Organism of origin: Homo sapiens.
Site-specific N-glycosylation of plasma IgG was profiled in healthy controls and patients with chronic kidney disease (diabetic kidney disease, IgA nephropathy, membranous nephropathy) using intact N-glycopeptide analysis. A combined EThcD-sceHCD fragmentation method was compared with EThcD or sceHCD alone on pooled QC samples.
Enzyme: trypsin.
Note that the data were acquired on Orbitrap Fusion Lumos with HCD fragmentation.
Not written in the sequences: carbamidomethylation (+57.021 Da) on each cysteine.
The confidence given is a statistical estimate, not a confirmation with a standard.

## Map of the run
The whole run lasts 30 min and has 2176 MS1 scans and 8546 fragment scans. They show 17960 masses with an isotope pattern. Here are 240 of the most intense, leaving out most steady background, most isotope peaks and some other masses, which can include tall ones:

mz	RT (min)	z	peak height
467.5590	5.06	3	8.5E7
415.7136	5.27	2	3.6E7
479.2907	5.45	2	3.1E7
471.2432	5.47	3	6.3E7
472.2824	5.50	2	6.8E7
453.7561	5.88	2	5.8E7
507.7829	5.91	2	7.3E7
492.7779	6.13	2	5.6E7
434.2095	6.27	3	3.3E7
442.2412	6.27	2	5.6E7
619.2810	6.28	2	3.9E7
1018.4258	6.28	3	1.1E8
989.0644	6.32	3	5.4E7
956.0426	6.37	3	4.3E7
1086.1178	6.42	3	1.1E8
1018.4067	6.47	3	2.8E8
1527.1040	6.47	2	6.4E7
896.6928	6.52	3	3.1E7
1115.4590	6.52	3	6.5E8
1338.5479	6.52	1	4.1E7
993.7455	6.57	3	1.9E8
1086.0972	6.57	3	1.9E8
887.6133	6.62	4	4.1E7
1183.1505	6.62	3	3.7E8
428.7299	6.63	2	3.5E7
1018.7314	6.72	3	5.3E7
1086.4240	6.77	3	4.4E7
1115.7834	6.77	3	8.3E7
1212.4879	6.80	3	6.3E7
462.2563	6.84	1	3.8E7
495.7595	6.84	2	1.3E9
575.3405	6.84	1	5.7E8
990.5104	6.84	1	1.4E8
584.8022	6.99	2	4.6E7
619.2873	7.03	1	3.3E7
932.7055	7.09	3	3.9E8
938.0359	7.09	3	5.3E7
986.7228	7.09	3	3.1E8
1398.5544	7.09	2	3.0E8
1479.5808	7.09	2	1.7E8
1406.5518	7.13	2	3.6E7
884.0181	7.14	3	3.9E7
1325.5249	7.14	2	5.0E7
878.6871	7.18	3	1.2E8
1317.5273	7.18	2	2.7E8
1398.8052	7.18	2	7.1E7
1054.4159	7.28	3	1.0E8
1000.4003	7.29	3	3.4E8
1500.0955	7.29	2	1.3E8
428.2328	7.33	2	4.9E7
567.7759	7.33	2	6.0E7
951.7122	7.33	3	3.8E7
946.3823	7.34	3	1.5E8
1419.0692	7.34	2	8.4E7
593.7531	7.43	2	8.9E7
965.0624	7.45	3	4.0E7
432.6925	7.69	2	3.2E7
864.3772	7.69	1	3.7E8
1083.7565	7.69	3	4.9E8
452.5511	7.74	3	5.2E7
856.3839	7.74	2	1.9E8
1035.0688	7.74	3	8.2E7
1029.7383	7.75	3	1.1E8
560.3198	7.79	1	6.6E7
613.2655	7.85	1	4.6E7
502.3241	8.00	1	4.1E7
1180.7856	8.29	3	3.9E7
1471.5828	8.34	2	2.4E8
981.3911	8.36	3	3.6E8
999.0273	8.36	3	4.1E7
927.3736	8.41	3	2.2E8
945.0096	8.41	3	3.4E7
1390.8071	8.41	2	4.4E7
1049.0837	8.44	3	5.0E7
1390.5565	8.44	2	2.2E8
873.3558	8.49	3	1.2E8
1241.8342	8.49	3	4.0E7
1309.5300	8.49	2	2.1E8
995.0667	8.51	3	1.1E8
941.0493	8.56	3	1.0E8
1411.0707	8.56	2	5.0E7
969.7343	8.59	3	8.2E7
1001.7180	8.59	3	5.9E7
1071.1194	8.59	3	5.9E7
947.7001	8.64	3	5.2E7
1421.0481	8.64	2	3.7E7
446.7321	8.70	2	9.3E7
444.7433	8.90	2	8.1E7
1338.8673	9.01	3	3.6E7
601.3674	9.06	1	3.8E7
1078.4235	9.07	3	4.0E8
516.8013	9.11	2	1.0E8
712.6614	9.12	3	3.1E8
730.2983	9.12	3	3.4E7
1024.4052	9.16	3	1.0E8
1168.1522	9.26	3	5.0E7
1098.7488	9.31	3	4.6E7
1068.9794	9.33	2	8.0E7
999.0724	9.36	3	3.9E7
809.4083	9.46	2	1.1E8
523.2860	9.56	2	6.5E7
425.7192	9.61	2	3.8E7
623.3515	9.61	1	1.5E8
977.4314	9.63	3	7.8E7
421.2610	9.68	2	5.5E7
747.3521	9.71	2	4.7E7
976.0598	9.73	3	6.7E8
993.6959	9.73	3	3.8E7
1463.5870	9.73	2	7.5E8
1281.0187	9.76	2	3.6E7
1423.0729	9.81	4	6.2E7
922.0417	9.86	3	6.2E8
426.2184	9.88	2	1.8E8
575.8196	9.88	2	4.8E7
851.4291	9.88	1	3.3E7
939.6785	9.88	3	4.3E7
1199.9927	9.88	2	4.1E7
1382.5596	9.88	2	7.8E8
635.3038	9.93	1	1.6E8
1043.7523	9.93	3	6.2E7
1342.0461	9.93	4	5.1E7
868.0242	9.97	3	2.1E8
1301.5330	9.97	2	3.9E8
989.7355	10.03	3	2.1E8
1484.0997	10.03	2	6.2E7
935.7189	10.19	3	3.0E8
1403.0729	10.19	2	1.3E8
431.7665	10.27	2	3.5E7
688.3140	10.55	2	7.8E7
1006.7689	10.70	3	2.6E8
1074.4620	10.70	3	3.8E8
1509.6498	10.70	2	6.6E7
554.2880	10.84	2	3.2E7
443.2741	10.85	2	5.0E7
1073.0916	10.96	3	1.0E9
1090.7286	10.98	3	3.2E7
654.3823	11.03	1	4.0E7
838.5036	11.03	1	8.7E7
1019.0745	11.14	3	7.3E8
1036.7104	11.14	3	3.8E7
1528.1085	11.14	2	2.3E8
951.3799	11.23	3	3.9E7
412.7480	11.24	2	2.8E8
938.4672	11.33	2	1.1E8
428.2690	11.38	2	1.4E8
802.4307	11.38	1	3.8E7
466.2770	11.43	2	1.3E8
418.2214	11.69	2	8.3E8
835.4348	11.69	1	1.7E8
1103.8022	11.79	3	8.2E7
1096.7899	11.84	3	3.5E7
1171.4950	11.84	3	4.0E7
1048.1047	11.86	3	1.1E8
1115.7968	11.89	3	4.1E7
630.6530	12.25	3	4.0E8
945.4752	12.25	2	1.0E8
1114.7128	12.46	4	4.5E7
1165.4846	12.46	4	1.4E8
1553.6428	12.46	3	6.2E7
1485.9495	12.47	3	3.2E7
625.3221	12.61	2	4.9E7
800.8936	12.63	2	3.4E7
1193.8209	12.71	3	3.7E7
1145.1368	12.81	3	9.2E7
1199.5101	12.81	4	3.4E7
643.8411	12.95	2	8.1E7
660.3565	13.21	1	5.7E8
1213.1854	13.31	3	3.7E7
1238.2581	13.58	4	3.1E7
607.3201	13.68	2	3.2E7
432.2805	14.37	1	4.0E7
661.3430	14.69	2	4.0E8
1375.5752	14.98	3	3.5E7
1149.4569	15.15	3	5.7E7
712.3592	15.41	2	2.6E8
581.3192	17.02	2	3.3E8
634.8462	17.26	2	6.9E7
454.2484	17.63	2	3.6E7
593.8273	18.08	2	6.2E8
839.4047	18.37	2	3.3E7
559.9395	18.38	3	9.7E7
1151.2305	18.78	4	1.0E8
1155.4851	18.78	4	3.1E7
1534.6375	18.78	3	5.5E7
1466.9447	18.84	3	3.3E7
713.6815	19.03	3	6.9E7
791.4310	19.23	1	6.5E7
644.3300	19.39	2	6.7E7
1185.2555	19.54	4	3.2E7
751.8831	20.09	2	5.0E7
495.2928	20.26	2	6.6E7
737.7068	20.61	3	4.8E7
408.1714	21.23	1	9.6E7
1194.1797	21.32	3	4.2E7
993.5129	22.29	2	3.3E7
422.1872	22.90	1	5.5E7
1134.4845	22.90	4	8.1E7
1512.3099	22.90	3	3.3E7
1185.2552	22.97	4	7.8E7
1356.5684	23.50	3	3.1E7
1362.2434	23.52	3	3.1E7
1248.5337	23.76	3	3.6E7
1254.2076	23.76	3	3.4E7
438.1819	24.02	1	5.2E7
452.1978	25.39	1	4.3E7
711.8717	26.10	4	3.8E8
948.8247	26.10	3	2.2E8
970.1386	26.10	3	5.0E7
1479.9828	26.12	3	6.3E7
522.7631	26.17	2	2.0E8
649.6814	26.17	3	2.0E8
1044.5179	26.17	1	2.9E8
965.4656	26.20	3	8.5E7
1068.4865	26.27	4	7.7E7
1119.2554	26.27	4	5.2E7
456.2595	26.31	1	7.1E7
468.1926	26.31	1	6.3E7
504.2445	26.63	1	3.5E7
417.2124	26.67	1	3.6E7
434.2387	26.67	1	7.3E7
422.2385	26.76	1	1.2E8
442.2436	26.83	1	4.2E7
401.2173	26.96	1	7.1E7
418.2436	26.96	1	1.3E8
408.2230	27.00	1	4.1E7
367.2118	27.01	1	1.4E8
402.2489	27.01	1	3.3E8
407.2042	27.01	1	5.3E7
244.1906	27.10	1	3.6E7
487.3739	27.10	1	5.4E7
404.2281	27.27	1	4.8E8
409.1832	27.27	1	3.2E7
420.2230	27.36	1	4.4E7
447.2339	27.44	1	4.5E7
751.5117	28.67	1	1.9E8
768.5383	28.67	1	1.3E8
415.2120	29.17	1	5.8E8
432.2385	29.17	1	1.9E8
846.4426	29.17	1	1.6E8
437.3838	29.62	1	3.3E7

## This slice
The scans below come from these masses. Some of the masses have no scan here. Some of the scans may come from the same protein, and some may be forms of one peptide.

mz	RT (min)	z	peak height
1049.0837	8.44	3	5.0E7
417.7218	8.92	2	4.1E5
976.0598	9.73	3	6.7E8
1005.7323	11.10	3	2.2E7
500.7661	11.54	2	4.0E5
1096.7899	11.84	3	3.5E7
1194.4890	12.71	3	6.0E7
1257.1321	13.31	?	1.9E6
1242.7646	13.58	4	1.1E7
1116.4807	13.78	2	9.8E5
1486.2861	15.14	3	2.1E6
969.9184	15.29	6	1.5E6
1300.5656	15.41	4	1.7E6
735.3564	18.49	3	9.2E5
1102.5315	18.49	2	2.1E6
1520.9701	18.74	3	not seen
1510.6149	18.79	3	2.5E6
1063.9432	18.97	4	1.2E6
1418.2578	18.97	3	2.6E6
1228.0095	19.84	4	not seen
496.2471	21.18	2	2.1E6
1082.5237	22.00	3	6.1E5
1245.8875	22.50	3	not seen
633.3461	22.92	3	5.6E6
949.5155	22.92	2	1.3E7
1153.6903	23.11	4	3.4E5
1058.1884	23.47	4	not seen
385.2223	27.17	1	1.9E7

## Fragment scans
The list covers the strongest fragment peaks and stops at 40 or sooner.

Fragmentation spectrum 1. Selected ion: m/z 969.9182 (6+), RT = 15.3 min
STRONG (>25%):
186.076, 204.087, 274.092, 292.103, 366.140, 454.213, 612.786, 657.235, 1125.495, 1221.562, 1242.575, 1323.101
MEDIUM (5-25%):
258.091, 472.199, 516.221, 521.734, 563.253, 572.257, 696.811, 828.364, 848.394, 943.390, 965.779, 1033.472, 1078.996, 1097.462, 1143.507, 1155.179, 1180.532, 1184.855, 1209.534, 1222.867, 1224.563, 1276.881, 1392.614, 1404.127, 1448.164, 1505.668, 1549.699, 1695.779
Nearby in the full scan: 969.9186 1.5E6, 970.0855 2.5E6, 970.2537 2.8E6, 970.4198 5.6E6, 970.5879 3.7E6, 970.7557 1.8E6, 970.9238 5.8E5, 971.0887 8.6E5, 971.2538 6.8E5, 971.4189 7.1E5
Call: no confident match

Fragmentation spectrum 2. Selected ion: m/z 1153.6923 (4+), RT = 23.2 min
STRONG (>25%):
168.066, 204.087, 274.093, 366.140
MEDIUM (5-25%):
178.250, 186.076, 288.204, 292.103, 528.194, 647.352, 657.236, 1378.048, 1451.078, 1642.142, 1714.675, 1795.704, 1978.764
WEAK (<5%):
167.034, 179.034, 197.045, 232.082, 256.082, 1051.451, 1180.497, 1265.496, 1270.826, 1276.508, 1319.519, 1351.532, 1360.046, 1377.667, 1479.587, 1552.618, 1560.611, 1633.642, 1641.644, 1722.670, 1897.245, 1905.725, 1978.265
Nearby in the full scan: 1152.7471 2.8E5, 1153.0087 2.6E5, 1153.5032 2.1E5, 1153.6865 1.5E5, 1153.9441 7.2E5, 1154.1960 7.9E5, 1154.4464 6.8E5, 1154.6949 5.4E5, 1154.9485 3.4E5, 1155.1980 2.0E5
Call: N[Glycan:HexNAc4Hex5Fuc1NeuAc1]TCNHDEDTWVECEDPFDLR (probable, 90%)
Peak identities: 366.140 [ox HexHexNAc], 204.087 [ox HexNAc], 274.093 [ox NeuAc-H2O], 168.066 [ox HexNAc-2H2O], 657.236 [ox HexHexNAcNeuAc], 186.076 [ox HexNAc-H2O], 647.352 [y_5+], 292.103 [ox NeuAc], 1642.142 [Y4++ M+1], 1378.048 [Y1++], 288.204 [y_2+], 528.194 [ox Hex2HexNAc], 1451.078 [Y1+Fuc++], 1276.508 [Y0++], 1641.644 [Y4++], 1722.670 [Y5++], 1180.497 [y_9+], 1479.587 [Y2++], 1560.611 [Y3++], 1051.451 [y_8+], 1552.618 [Y2+Fuc++]

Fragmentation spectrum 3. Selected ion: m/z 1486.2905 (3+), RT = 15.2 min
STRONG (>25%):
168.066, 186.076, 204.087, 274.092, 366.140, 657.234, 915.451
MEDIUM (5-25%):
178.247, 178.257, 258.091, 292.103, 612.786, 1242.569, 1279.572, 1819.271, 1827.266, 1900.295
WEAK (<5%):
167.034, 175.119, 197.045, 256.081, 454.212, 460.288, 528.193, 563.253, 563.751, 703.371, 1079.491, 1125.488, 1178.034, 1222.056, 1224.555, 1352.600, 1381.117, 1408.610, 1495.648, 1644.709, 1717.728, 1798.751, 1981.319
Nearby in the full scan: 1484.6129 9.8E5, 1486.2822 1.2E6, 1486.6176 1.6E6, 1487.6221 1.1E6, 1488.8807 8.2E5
Call: GLTFQQN[Glycan:HexNAc5Hex4Fuc1NeuAc1]ASSM[Oxidation]CVPDQDTAIR via the M+1 peak (probable, 90%)
Peak identities: 204.087 [ox HexNAc], 366.140 [ox HexHexNAc], 274.092 [ox NeuAc-H2O], 186.076 [ox HexNAc-H2O], 657.234 [ox HexHexNAcNeuAc], 915.451 [y_8+], 168.066 [ox HexNAc-2H2O], 292.103 [ox NeuAc], 1279.572 [Y1++], 1178.034 [Y0++], 528.193 [ox Hex2HexNAc], 460.288 [y_4+], 1352.600 [Y1+Fuc++], 703.371 [y_6+], 1381.117 [Y2++], 1408.610 [y_12+], 175.119 [y_1+], 1495.648 [y_13+]

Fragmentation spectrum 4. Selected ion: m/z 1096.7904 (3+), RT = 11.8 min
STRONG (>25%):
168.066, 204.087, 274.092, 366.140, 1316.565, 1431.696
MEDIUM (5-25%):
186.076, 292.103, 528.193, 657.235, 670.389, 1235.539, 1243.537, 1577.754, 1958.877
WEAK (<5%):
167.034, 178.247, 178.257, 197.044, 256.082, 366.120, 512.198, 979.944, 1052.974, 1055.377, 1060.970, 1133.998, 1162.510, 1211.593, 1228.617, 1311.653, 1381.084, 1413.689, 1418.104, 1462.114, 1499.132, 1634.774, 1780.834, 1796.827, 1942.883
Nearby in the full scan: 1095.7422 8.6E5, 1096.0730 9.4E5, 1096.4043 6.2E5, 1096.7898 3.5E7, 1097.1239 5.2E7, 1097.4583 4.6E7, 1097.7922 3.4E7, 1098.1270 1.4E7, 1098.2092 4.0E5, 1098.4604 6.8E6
Call: no confident match

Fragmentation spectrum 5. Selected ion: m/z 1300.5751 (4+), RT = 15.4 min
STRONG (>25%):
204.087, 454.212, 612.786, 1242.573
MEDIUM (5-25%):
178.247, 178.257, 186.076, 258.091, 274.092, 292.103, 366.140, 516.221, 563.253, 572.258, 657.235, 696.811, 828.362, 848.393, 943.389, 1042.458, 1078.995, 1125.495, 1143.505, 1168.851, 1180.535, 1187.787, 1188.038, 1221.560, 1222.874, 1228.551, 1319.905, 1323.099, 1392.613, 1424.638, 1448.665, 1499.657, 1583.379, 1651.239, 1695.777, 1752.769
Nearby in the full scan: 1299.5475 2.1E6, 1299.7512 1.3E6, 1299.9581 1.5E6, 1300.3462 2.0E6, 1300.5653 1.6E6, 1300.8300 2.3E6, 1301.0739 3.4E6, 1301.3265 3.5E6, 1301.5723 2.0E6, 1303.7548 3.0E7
Call: unassigned

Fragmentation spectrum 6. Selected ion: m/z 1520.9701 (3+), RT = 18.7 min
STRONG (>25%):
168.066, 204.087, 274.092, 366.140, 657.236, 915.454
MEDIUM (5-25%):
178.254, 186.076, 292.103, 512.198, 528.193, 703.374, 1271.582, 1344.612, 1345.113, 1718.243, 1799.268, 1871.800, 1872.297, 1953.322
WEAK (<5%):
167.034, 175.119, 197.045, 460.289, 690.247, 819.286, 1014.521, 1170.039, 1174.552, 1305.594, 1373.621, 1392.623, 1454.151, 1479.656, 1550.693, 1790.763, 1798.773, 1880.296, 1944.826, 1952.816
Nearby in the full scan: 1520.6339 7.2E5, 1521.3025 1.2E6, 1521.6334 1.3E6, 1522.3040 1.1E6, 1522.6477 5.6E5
Call: GLTFQQNASSMCVPDQDTAIR carrying about 2222 Da of N-glycan of unsettled composition (probable, 90%)
Peak identities: 366.140 [ox HexHexNAc], 204.087 [ox HexNAc], 915.454 [y_8+], 657.236 [ox HexHexNAcNeuAc], 168.066 [ox HexNAc-2H2O], 274.092 [ox NeuAc-H2O], 186.076 [ox HexNAc-H2O], 292.103 [ox NeuAc], 1271.582 [Y1++], 1345.113 [Y1+Fuc++ M+1], 528.193 [ox Hex2HexNAc], 512.198 [ox HexHexNAcFuc], 703.374 [y_6+], 1344.612 [Y1+Fuc++], 1174.552 [y_10+], 1479.656 [y_13+], 460.289 [y_4+], 1014.521 [y_9+], 1392.623 [y_12+], 1170.039 [Y0++], 175.119 [y_1+], 1305.594 [y_11+], 1550.693 [y_14+], 1454.151 [Y3++]

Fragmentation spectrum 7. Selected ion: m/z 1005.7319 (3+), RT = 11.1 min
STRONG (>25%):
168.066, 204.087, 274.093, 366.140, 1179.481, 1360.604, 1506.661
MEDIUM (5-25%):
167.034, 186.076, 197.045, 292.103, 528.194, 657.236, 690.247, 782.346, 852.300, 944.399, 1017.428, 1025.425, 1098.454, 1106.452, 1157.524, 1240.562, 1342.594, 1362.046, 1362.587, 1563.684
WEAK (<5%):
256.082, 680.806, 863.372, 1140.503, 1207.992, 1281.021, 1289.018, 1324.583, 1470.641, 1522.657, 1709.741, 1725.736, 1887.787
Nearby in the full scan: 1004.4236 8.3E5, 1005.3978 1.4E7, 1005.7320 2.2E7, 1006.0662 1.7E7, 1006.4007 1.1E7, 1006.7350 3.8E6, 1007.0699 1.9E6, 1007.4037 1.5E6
Call: not identified

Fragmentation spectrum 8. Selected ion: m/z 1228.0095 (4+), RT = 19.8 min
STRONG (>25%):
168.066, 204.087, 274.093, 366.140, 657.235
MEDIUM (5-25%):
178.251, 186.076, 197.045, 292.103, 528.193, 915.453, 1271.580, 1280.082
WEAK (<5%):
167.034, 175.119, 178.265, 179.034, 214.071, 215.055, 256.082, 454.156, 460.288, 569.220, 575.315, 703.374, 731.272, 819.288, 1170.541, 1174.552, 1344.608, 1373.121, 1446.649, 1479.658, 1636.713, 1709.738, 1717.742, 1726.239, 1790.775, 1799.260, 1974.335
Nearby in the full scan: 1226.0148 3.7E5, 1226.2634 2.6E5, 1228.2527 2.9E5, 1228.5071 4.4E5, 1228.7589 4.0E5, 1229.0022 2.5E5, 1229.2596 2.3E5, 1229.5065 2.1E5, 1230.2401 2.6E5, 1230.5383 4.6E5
Call: GLTFQQNASSMCVPDQDTAIR carrying about 2570 Da of N-glycan of unsettled composition (probable, 90%)
Peak identities: 366.140 [ox HexHexNAc], 204.087 [ox HexNAc], 274.093 [ox NeuAc-H2O], 657.235 [ox HexHexNAcNeuAc], 168.066 [ox HexNAc-2H2O], 186.076 [ox HexNAc-H2O], 915.453 [y_8+], 292.103 [ox NeuAc], 1271.580 [Y1++], 528.193 [ox Hex2HexNAc], 1636.713 [b_15+], 460.288 [y_4+], 703.374 [y_6+], 1479.658 [y_13+], 1373.121 [Y2++], 1174.552 [y_10+], 575.315 [y_5+], 175.119 [y_1+]

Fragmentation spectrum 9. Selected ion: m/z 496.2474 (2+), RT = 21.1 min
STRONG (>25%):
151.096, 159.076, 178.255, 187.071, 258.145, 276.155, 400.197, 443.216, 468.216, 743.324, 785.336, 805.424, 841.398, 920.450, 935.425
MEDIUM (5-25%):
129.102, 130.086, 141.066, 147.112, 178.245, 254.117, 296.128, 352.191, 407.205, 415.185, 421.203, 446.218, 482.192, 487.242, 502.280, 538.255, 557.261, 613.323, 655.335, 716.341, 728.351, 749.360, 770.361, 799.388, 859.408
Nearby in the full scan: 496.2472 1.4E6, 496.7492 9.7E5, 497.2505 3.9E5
Call: DALERMEK (probable, 90%)
Peak identities: 805.424 [y_6+], 187.071 [b_2+], 276.155 [y_2+], 258.145 [y_2-H2O+], 159.076 [a_2+], 147.112 [y_1+], 129.102 [y_1-H2O+], 487.242 [precursor-H2O++], 130.086 [y_1-NH3+], 716.341 [b_6+]

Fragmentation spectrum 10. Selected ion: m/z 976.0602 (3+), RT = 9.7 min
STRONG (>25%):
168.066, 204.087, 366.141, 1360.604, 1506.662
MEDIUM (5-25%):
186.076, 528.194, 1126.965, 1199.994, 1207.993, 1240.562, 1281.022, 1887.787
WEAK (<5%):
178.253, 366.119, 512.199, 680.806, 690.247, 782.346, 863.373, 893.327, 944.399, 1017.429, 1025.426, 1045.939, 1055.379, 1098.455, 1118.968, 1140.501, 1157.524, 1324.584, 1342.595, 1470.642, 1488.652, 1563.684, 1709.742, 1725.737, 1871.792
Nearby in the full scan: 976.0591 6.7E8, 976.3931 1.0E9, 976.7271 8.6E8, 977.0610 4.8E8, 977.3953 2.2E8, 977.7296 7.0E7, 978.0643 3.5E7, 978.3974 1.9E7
Call: not identified

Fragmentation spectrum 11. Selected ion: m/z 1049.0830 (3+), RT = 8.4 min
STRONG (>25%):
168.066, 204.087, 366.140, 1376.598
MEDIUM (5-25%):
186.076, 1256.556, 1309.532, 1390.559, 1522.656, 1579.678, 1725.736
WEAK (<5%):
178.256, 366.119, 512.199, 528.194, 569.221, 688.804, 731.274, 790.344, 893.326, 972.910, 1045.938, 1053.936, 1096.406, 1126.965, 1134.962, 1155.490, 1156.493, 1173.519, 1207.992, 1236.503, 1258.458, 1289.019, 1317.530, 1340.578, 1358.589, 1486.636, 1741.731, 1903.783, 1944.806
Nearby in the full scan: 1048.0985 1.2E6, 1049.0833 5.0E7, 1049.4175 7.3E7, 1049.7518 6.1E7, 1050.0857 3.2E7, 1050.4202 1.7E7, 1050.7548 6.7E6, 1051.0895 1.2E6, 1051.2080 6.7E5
Call: no peptide assigned

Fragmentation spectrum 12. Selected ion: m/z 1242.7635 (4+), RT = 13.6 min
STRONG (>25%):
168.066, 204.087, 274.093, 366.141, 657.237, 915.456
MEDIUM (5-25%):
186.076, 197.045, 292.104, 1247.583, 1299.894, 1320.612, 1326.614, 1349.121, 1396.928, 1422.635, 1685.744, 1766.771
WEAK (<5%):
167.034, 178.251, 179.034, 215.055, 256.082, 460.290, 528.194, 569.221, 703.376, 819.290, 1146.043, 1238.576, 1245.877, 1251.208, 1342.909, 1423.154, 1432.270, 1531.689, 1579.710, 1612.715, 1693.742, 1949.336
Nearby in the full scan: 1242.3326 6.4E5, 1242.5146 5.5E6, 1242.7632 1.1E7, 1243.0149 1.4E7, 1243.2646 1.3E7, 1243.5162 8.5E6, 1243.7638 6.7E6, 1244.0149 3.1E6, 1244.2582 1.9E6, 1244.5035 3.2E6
Call: none found

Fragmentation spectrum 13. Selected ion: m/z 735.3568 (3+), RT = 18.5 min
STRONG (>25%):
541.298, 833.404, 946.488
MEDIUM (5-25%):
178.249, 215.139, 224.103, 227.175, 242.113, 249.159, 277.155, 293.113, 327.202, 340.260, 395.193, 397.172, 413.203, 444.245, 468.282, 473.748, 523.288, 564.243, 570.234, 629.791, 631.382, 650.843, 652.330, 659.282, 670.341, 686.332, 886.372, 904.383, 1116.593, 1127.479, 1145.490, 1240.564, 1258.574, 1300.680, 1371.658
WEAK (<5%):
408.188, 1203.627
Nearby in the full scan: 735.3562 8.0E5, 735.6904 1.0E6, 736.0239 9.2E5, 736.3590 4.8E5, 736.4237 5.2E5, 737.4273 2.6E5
Call: ELGCGAASGTPSGILYEPPAEK (probable, 90%)
Peak identities: 541.298 [y_5+], 833.404 [y_7+], 946.488 [y_8+], 670.341 [y_6+], 1258.574 [b_14+], 1145.490 [b_13+], 904.383 [b_10+], 650.843 [y_12++], 444.245 [y_4+], 886.372 [b_10-H2O+], 652.330 [y_6-H2O+], 1371.658 [b_15+], 1300.680 [y_12+], 227.175 [internal-IL], 570.234 [b_6-H2O+], 659.282 [b_7+], 395.193 [internal-EPPA], 523.288 [y_5-H2O+], 473.748 [y_8++], 249.159 [internal-LY-CO], 1127.479 [b_13-H2O+], 1240.564 [b_14-H2O+], 224.103 [internal-PSG-H2O], 242.113 [internal-PSG], 293.113 [internal-YE], 1116.593 [y_10+], 468.282 [internal-PSGIL], 277.155 [internal-LY], 215.139 [a_2+], 1203.627 [y_11+]

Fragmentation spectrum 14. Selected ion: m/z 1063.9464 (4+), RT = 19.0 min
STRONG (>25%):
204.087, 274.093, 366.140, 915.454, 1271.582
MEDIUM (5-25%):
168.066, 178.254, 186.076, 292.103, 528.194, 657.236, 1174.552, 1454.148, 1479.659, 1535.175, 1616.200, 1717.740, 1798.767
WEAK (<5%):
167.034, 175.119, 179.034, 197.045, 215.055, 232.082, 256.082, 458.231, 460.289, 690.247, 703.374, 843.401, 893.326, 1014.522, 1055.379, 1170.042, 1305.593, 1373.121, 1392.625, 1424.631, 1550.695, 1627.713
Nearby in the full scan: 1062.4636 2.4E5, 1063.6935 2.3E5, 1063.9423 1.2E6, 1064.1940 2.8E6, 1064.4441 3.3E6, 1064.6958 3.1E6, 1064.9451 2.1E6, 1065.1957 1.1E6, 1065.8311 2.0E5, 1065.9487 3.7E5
Call: GLTFQQN[Glycan:HexNAc4Hex5NeuAc1]ASSMCVPDQDTAIR (probable, 90%)
Peak identities: 366.140 [ox HexHexNAc], 204.087 [ox HexNAc], 274.093 [ox NeuAc-H2O], 915.454 [y_8+], 1271.582 [Y1++], 168.066 [ox HexNAc-2H2O], 1616.200 [Y5++], 1535.175 [Y4++], 186.076 [ox HexNAc-H2O], 657.236 [ox HexHexNAcNeuAc], 292.103 [ox NeuAc], 528.194 [ox Hex2HexNAc], 1174.552 [y_10+], 1454.148 [Y3++], 1479.659 [y_13+], 1014.522 [y_9+], 1170.042 [Y0++], 703.374 [y_6+], 1373.121 [Y2++], 1392.625 [y_12+], 458.231 [y_8++], 1305.593 [y_11+], 460.289 [y_4+], 1550.695 [y_14+], 1424.631 [b_13+], 175.119 [y_1+], 843.401 [b_8-NH3+]

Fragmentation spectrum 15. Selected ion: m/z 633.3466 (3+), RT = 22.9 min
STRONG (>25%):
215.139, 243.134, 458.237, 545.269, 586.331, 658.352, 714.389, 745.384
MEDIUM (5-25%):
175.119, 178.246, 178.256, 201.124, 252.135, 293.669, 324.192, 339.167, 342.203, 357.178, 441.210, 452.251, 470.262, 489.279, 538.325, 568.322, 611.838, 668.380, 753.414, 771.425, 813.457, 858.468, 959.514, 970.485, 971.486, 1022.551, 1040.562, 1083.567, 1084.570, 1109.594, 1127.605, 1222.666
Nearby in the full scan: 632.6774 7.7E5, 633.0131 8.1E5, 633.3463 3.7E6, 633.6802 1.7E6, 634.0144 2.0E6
Call: EIVLTQSPATLSLSPGER (confident, 99%)
Peak identities: 745.384 [y_7+], 545.269 [y_5+], 458.237 [y_4+], 658.352 [y_6+], 215.139 [a_2+], 243.134 [b_2+], 858.468 [y_8+], 342.203 [b_3+], 1127.605 [y_11+], 959.514 [y_9+], 771.425 [b_7+], 1022.551 [b_10-H2O+], 324.192 [b_3-H2O+], 441.210 [y_4-NH3+], 175.119 [y_1+], 357.178 [internal-SPAT], 470.262 [internal-PATLS], 538.325 [b_5-H2O+], 753.414 [b_7-H2O+], 1222.666 [b_12-H2O+], 1040.562 [b_10+], 201.124 [internal-LS], 1109.594 [y_11-H2O+]

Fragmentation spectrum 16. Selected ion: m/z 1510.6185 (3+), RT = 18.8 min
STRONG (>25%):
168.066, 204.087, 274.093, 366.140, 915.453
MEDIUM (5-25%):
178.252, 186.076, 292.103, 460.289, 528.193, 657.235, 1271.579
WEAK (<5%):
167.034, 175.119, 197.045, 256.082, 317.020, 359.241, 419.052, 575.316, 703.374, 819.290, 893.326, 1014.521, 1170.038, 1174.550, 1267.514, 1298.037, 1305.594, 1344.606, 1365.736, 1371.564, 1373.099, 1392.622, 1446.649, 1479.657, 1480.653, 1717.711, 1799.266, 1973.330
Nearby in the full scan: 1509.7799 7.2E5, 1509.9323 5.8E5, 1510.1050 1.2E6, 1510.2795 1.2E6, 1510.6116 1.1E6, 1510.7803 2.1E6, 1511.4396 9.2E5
Call: GLTFQQN[Glycan:HexNAc4Hex4Fuc1NeuAc2]ASSMCVPDQDTAIR via the M+2 peak (probable, 90%)
Peak identities: 366.140 [ox HexHexNAc], 204.087 [ox HexNAc], 168.066 [ox HexNAc-2H2O], 915.453 [y_8+], 274.093 [ox NeuAc-H2O], 657.235 [ox HexHexNAcNeuAc], 186.076 [ox HexNAc-H2O], 292.103 [ox NeuAc], 1271.579 [Y1++], 528.193 [ox Hex2HexNAc], 460.289 [y_4+], 703.374 [y_6+], 1480.653 [y_13+ M+1], 1174.550 [y_10+], 175.119 [y_1+], 1014.521 [y_9+], 1392.622 [y_12+], 1170.038 [Y0++], 1344.606 [Y1+Fuc++], 1479.657 [y_13+], 575.316 [y_5+], 1305.594 [y_11+], 359.241 [y_3+]

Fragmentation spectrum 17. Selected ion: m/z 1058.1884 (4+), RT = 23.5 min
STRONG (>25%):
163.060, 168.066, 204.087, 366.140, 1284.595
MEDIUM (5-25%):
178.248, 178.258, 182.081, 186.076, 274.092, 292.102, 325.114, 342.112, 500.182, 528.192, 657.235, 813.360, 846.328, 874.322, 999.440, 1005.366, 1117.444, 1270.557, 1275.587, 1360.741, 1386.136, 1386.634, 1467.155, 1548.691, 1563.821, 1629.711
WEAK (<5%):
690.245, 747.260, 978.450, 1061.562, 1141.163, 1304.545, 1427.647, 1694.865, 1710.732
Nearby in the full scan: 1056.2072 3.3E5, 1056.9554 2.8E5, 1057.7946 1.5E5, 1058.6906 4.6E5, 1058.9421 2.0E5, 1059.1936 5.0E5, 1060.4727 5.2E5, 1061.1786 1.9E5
Call: STGKPTLYNVSLVMSDTAGTCY plus an N-glycan near 1865 Da; its composition is open (probable, 90%)
Peak identities: 204.087 [ox HexNAc], 366.140 [ox HexHexNAc], 1284.595 [Y1++], 168.066 [ox HexNAc-2H2O], 1386.634 [Y2++ M+1], 186.076 [ox HexNAc-H2O], 342.112 [y_2+], 1005.366 [y_9+], 528.192 [ox Hex2HexNAc], 182.081 [y_1+], 1467.155 [Y3++], 1386.136 [Y2++], 500.182 [y_4+], 1360.741 [b_13+], 874.322 [y_8+], 1304.545 [y_12+], 1061.562 [b_10+], 978.450 [Y3+++]

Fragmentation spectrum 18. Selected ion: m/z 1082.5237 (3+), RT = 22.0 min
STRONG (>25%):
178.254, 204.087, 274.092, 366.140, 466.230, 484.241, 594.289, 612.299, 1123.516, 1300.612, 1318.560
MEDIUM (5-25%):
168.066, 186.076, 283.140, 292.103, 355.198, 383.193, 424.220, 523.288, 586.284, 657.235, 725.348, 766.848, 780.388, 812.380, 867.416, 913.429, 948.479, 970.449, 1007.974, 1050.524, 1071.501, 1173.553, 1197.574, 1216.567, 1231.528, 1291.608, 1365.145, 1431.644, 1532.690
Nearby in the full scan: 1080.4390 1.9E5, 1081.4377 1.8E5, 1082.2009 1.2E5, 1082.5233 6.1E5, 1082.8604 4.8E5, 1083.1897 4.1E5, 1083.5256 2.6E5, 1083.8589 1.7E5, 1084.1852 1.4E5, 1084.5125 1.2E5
Call: no reliable match

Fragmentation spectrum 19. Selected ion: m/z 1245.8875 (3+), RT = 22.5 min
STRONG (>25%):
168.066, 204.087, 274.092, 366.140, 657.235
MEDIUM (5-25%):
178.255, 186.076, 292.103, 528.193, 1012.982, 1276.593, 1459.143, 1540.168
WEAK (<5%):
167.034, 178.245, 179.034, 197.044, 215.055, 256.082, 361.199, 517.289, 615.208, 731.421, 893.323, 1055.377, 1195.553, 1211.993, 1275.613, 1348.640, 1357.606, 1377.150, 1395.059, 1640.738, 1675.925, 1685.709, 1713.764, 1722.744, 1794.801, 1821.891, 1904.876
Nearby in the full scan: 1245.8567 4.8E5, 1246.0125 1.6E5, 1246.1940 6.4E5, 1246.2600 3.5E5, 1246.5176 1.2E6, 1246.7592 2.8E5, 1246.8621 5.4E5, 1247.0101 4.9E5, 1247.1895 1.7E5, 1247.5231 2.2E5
Call: unknown

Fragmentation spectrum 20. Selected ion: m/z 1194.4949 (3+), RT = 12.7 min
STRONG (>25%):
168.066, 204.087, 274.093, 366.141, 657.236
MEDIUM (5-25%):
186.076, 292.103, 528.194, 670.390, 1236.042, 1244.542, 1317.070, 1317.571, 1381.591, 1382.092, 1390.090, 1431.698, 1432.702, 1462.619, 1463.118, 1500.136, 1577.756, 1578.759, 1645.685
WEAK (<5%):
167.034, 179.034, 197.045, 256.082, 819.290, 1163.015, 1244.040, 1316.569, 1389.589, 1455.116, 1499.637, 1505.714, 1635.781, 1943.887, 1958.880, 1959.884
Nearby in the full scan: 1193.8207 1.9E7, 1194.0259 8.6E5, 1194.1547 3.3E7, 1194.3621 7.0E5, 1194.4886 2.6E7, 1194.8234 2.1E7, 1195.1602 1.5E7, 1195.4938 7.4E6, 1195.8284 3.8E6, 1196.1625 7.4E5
Call: unknown

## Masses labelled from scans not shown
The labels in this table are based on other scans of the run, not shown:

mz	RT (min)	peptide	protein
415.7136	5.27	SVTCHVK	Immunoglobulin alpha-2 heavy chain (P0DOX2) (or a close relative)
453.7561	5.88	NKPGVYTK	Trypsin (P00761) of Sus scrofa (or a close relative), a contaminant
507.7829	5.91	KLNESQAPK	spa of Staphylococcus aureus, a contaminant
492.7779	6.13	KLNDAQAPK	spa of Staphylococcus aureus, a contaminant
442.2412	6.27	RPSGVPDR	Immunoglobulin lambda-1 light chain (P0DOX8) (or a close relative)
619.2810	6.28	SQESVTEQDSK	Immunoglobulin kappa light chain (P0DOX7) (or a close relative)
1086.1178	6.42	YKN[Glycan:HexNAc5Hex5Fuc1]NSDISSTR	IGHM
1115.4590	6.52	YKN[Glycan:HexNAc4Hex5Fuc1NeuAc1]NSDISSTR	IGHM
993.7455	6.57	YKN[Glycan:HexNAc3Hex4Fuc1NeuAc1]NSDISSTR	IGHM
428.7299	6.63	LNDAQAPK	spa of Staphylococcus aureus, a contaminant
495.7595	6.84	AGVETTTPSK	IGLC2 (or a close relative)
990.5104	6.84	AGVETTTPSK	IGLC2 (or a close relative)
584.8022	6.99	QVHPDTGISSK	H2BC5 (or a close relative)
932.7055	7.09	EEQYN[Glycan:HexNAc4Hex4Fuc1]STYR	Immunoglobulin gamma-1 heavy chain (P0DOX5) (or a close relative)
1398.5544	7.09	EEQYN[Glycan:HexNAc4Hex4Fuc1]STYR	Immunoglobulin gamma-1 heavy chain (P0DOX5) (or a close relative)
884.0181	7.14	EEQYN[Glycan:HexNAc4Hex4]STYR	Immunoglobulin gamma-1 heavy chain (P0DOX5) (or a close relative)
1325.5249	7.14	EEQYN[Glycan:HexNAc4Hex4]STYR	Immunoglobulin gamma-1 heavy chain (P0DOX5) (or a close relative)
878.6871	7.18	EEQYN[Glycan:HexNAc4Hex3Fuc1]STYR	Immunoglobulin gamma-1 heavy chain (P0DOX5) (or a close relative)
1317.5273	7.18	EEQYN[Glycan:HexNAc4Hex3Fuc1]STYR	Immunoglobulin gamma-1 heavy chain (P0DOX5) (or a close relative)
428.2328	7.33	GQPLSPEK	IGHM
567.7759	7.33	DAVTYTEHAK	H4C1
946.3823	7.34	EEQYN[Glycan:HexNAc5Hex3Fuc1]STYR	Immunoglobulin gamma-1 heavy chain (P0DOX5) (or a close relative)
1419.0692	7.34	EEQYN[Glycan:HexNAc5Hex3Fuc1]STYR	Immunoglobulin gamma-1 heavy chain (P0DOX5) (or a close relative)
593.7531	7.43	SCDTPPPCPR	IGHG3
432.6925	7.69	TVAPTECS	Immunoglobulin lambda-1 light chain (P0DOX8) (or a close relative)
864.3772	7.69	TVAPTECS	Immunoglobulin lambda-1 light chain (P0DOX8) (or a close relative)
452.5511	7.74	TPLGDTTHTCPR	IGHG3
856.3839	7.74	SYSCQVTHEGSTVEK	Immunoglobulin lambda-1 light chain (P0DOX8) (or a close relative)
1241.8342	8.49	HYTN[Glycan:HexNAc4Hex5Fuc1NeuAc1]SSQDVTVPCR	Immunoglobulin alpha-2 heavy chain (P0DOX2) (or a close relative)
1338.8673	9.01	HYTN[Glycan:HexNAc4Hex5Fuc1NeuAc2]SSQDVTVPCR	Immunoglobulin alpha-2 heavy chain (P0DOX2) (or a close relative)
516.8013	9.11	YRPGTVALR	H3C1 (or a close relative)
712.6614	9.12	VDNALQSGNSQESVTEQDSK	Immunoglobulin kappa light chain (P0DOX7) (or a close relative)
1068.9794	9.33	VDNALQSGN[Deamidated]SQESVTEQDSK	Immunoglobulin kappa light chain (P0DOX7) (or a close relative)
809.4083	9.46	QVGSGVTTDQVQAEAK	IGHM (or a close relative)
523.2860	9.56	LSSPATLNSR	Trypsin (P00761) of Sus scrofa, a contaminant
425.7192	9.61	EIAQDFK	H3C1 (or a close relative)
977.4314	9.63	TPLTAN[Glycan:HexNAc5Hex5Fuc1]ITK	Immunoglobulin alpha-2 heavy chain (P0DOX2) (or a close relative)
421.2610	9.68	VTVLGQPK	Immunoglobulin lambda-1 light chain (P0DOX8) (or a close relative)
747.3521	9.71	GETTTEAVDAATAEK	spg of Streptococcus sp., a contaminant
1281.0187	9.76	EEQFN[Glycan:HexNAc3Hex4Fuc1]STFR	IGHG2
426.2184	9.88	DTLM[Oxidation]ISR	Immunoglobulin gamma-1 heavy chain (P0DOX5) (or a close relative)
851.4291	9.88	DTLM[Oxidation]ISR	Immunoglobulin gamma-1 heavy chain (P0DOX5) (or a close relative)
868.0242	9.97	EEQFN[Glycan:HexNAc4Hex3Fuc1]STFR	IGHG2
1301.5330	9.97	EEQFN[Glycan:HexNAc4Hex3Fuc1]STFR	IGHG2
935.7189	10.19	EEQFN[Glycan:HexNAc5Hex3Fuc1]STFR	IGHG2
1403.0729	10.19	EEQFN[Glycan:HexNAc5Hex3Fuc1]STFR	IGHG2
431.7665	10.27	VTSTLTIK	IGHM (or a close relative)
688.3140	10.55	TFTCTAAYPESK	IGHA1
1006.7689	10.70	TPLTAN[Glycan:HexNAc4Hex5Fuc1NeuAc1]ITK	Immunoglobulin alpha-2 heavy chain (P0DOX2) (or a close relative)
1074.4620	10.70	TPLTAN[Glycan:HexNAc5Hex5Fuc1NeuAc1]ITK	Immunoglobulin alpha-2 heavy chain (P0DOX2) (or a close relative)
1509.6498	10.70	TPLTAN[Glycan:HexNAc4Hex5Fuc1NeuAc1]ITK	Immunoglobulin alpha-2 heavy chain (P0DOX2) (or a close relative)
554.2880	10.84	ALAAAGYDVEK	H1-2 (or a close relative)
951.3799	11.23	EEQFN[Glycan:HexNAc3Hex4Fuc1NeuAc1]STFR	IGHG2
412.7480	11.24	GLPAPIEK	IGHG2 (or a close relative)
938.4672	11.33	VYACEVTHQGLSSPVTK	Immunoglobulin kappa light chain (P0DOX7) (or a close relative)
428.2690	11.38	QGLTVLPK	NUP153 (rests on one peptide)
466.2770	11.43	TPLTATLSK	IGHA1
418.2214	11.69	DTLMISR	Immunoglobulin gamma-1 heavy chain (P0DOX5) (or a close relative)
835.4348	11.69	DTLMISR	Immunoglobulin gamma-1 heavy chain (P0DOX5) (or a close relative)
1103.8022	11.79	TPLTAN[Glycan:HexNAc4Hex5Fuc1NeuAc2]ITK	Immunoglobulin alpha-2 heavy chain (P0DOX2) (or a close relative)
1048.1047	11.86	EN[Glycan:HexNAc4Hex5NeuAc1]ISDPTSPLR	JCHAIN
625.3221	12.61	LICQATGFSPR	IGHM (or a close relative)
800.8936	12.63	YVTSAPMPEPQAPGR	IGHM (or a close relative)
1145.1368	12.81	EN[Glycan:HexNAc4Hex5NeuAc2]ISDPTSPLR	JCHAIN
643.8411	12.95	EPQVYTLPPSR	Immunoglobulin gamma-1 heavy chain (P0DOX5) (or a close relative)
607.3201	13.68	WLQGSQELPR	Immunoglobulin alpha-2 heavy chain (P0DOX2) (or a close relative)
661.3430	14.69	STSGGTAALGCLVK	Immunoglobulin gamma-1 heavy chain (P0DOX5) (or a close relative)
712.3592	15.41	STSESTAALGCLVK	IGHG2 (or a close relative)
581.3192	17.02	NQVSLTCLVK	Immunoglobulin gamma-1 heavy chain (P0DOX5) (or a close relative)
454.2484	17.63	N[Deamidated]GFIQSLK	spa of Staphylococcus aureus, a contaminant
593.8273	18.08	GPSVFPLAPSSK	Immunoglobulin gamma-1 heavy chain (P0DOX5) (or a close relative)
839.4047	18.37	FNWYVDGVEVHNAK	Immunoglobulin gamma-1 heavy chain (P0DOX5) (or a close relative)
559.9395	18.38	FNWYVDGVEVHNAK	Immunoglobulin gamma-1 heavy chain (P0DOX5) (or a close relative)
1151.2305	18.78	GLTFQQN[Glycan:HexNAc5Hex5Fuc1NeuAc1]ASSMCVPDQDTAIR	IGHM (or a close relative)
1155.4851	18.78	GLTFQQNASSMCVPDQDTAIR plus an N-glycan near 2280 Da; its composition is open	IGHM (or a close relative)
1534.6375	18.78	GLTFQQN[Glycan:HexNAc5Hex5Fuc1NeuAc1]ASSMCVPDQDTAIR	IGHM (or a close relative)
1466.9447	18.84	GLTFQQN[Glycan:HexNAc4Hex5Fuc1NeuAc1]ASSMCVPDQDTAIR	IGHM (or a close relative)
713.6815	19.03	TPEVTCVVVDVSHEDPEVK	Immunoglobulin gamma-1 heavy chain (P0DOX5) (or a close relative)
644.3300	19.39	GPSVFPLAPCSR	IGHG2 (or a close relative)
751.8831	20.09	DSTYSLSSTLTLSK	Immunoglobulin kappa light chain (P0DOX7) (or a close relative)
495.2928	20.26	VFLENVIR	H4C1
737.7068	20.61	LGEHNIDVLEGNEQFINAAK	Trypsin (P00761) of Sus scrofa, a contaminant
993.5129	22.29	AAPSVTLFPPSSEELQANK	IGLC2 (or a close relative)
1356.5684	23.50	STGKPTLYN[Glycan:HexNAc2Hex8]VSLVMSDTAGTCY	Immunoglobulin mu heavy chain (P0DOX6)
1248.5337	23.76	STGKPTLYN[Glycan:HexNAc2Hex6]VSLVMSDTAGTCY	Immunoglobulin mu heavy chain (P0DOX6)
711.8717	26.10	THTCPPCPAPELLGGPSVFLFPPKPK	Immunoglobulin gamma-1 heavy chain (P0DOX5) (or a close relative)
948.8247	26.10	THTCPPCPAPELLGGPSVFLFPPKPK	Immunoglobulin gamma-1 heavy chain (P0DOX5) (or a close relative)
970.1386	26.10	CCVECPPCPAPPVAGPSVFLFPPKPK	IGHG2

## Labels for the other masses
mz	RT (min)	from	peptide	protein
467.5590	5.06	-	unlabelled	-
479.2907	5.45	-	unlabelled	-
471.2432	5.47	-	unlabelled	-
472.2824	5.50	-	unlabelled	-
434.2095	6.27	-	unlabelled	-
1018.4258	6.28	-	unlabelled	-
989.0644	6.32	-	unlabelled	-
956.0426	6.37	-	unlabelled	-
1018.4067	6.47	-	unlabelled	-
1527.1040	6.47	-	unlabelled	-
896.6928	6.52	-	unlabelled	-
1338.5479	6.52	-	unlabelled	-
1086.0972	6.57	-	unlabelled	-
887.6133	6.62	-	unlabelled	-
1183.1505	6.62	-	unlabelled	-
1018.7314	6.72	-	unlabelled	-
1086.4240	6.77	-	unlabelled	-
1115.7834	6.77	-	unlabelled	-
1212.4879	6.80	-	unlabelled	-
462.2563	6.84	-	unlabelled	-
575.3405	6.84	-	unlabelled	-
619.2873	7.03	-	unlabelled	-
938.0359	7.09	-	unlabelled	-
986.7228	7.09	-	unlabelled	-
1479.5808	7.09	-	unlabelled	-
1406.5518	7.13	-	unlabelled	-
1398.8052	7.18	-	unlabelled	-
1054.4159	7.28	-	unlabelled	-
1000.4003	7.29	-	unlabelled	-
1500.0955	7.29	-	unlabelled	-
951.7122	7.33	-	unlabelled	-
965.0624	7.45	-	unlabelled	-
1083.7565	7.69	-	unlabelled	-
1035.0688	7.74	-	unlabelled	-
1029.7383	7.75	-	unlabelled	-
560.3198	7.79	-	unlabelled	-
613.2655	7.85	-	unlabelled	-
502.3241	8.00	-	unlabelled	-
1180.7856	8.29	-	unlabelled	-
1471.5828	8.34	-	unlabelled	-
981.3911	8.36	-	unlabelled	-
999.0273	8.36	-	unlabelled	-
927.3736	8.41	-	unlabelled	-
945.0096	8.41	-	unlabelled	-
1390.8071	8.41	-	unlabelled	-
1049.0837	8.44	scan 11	unlabelled	-
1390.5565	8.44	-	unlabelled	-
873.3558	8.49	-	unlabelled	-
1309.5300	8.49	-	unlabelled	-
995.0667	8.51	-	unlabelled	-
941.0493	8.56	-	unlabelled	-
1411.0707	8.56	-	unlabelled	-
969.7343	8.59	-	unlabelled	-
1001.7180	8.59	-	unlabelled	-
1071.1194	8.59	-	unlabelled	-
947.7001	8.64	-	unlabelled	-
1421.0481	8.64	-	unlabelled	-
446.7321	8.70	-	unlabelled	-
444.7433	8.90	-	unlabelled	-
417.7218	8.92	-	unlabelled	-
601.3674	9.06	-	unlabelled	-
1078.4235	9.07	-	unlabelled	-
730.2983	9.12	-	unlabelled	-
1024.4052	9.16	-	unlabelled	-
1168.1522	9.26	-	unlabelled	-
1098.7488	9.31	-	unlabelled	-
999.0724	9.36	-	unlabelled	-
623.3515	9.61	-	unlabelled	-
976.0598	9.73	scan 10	unlabelled	-
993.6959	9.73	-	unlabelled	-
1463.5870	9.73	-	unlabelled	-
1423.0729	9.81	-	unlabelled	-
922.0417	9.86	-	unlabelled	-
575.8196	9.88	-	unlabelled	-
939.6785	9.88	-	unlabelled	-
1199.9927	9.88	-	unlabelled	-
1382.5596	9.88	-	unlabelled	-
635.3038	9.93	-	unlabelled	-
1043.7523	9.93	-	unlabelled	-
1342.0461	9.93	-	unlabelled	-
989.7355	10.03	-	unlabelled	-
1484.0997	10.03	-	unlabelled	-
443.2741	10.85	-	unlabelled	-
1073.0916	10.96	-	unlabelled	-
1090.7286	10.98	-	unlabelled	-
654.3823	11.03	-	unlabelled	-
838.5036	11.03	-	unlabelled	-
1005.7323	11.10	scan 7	unlabelled	-
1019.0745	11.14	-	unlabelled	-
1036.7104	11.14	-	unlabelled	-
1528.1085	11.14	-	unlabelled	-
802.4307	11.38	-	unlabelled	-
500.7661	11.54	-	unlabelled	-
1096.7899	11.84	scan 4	unlabelled	-
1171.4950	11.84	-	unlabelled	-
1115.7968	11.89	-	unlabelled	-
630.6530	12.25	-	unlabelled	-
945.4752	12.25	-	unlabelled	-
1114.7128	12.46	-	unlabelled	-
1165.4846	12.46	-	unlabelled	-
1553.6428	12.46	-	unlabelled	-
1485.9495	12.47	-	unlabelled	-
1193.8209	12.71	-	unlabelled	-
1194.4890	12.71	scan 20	unlabelled	-
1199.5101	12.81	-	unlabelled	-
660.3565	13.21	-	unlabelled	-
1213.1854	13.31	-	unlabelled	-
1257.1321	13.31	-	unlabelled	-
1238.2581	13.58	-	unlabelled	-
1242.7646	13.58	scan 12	unlabelled	-
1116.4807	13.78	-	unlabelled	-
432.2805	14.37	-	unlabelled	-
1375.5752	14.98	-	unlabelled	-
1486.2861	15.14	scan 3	GLTFQQN[Glycan:HexNAc5Hex4Fuc1NeuAc1]ASSM[Oxidation]CVPDQDTAIR via the M+1 peak	IGHM (or a close relative)
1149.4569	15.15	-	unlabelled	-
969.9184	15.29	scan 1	unlabelled	-
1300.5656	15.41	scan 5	unlabelled	-
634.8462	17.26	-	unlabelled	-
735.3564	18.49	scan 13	ELGCGAASGTPSGILYEPPAEK	CD5L
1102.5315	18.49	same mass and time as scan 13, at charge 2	ELGCGAASGTPSGILYEPPAEK	CD5L
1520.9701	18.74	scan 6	GLTFQQNASSMCVPDQDTAIR with an N-glycan of about 2222 Da, composition not settled	IGHM (or a close relative)
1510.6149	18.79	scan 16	GLTFQQN[Glycan:HexNAc4Hex4Fuc1NeuAc2]ASSMCVPDQDTAIR via the M+2 peak	IGHM (or a close relative)
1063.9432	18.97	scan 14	GLTFQQN[Glycan:HexNAc4Hex5NeuAc1]ASSMCVPDQDTAIR	IGHM (or a close relative)
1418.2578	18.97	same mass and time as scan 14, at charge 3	GLTFQQN[Glycan:HexNAc4Hex5NeuAc1]ASSMCVPDQDTAIR	IGHM (or a close relative)
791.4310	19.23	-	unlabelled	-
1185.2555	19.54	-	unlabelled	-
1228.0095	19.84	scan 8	GLTFQQNASSMCVPDQDTAIR carrying about 2570 Da of N-glycan of unsettled composition	IGHM (or a close relative)
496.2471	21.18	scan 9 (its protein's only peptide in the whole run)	DALERMEK	ACTN3 (rests on one peptide)
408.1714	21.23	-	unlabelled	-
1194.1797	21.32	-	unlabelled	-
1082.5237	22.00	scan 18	unlabelled	-
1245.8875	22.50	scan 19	unlabelled	-
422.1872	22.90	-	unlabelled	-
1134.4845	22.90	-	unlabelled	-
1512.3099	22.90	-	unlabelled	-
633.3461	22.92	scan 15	EIVLTQSPATLSLSPGER	IGKV3D-11 (or a close relative)
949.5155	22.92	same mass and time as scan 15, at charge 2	EIVLTQSPATLSLSPGER	IGKV3D-11 (or a close relative)
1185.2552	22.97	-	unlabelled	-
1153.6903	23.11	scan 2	N[Glycan:HexNAc4Hex5Fuc1NeuAc1]TCNHDEDTWVECEDPFDLR	CD5L
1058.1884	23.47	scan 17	STGKPTLYNVSLVMSDTAGTCY carrying about 1865 Da of N-glycan of unsettled composition	Immunoglobulin mu heavy chain (P0DOX6)
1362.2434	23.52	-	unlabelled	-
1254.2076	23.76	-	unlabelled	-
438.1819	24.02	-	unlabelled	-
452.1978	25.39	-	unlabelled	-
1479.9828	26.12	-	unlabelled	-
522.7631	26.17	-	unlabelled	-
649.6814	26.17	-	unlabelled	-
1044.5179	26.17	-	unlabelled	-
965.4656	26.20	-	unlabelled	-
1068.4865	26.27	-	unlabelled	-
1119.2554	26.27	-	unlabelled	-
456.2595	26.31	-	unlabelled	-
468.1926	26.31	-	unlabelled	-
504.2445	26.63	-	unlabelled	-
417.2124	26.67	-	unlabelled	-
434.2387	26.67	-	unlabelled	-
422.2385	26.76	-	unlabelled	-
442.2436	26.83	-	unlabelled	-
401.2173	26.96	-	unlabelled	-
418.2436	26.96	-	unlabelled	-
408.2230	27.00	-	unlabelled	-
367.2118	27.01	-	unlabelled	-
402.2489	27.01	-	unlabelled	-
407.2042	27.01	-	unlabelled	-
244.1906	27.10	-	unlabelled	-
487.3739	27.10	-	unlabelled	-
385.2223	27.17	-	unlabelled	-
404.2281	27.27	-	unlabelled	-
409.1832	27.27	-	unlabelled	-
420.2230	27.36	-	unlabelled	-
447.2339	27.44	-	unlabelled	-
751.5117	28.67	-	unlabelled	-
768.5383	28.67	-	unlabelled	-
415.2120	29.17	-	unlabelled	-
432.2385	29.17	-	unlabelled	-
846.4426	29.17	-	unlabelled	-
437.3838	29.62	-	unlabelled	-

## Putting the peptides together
- Scans 2 and 13: 2 peptides of CD5 antigen-like (CD5L, O43866). These scans cover residues 64-85 and 226-245 of its 347 residues.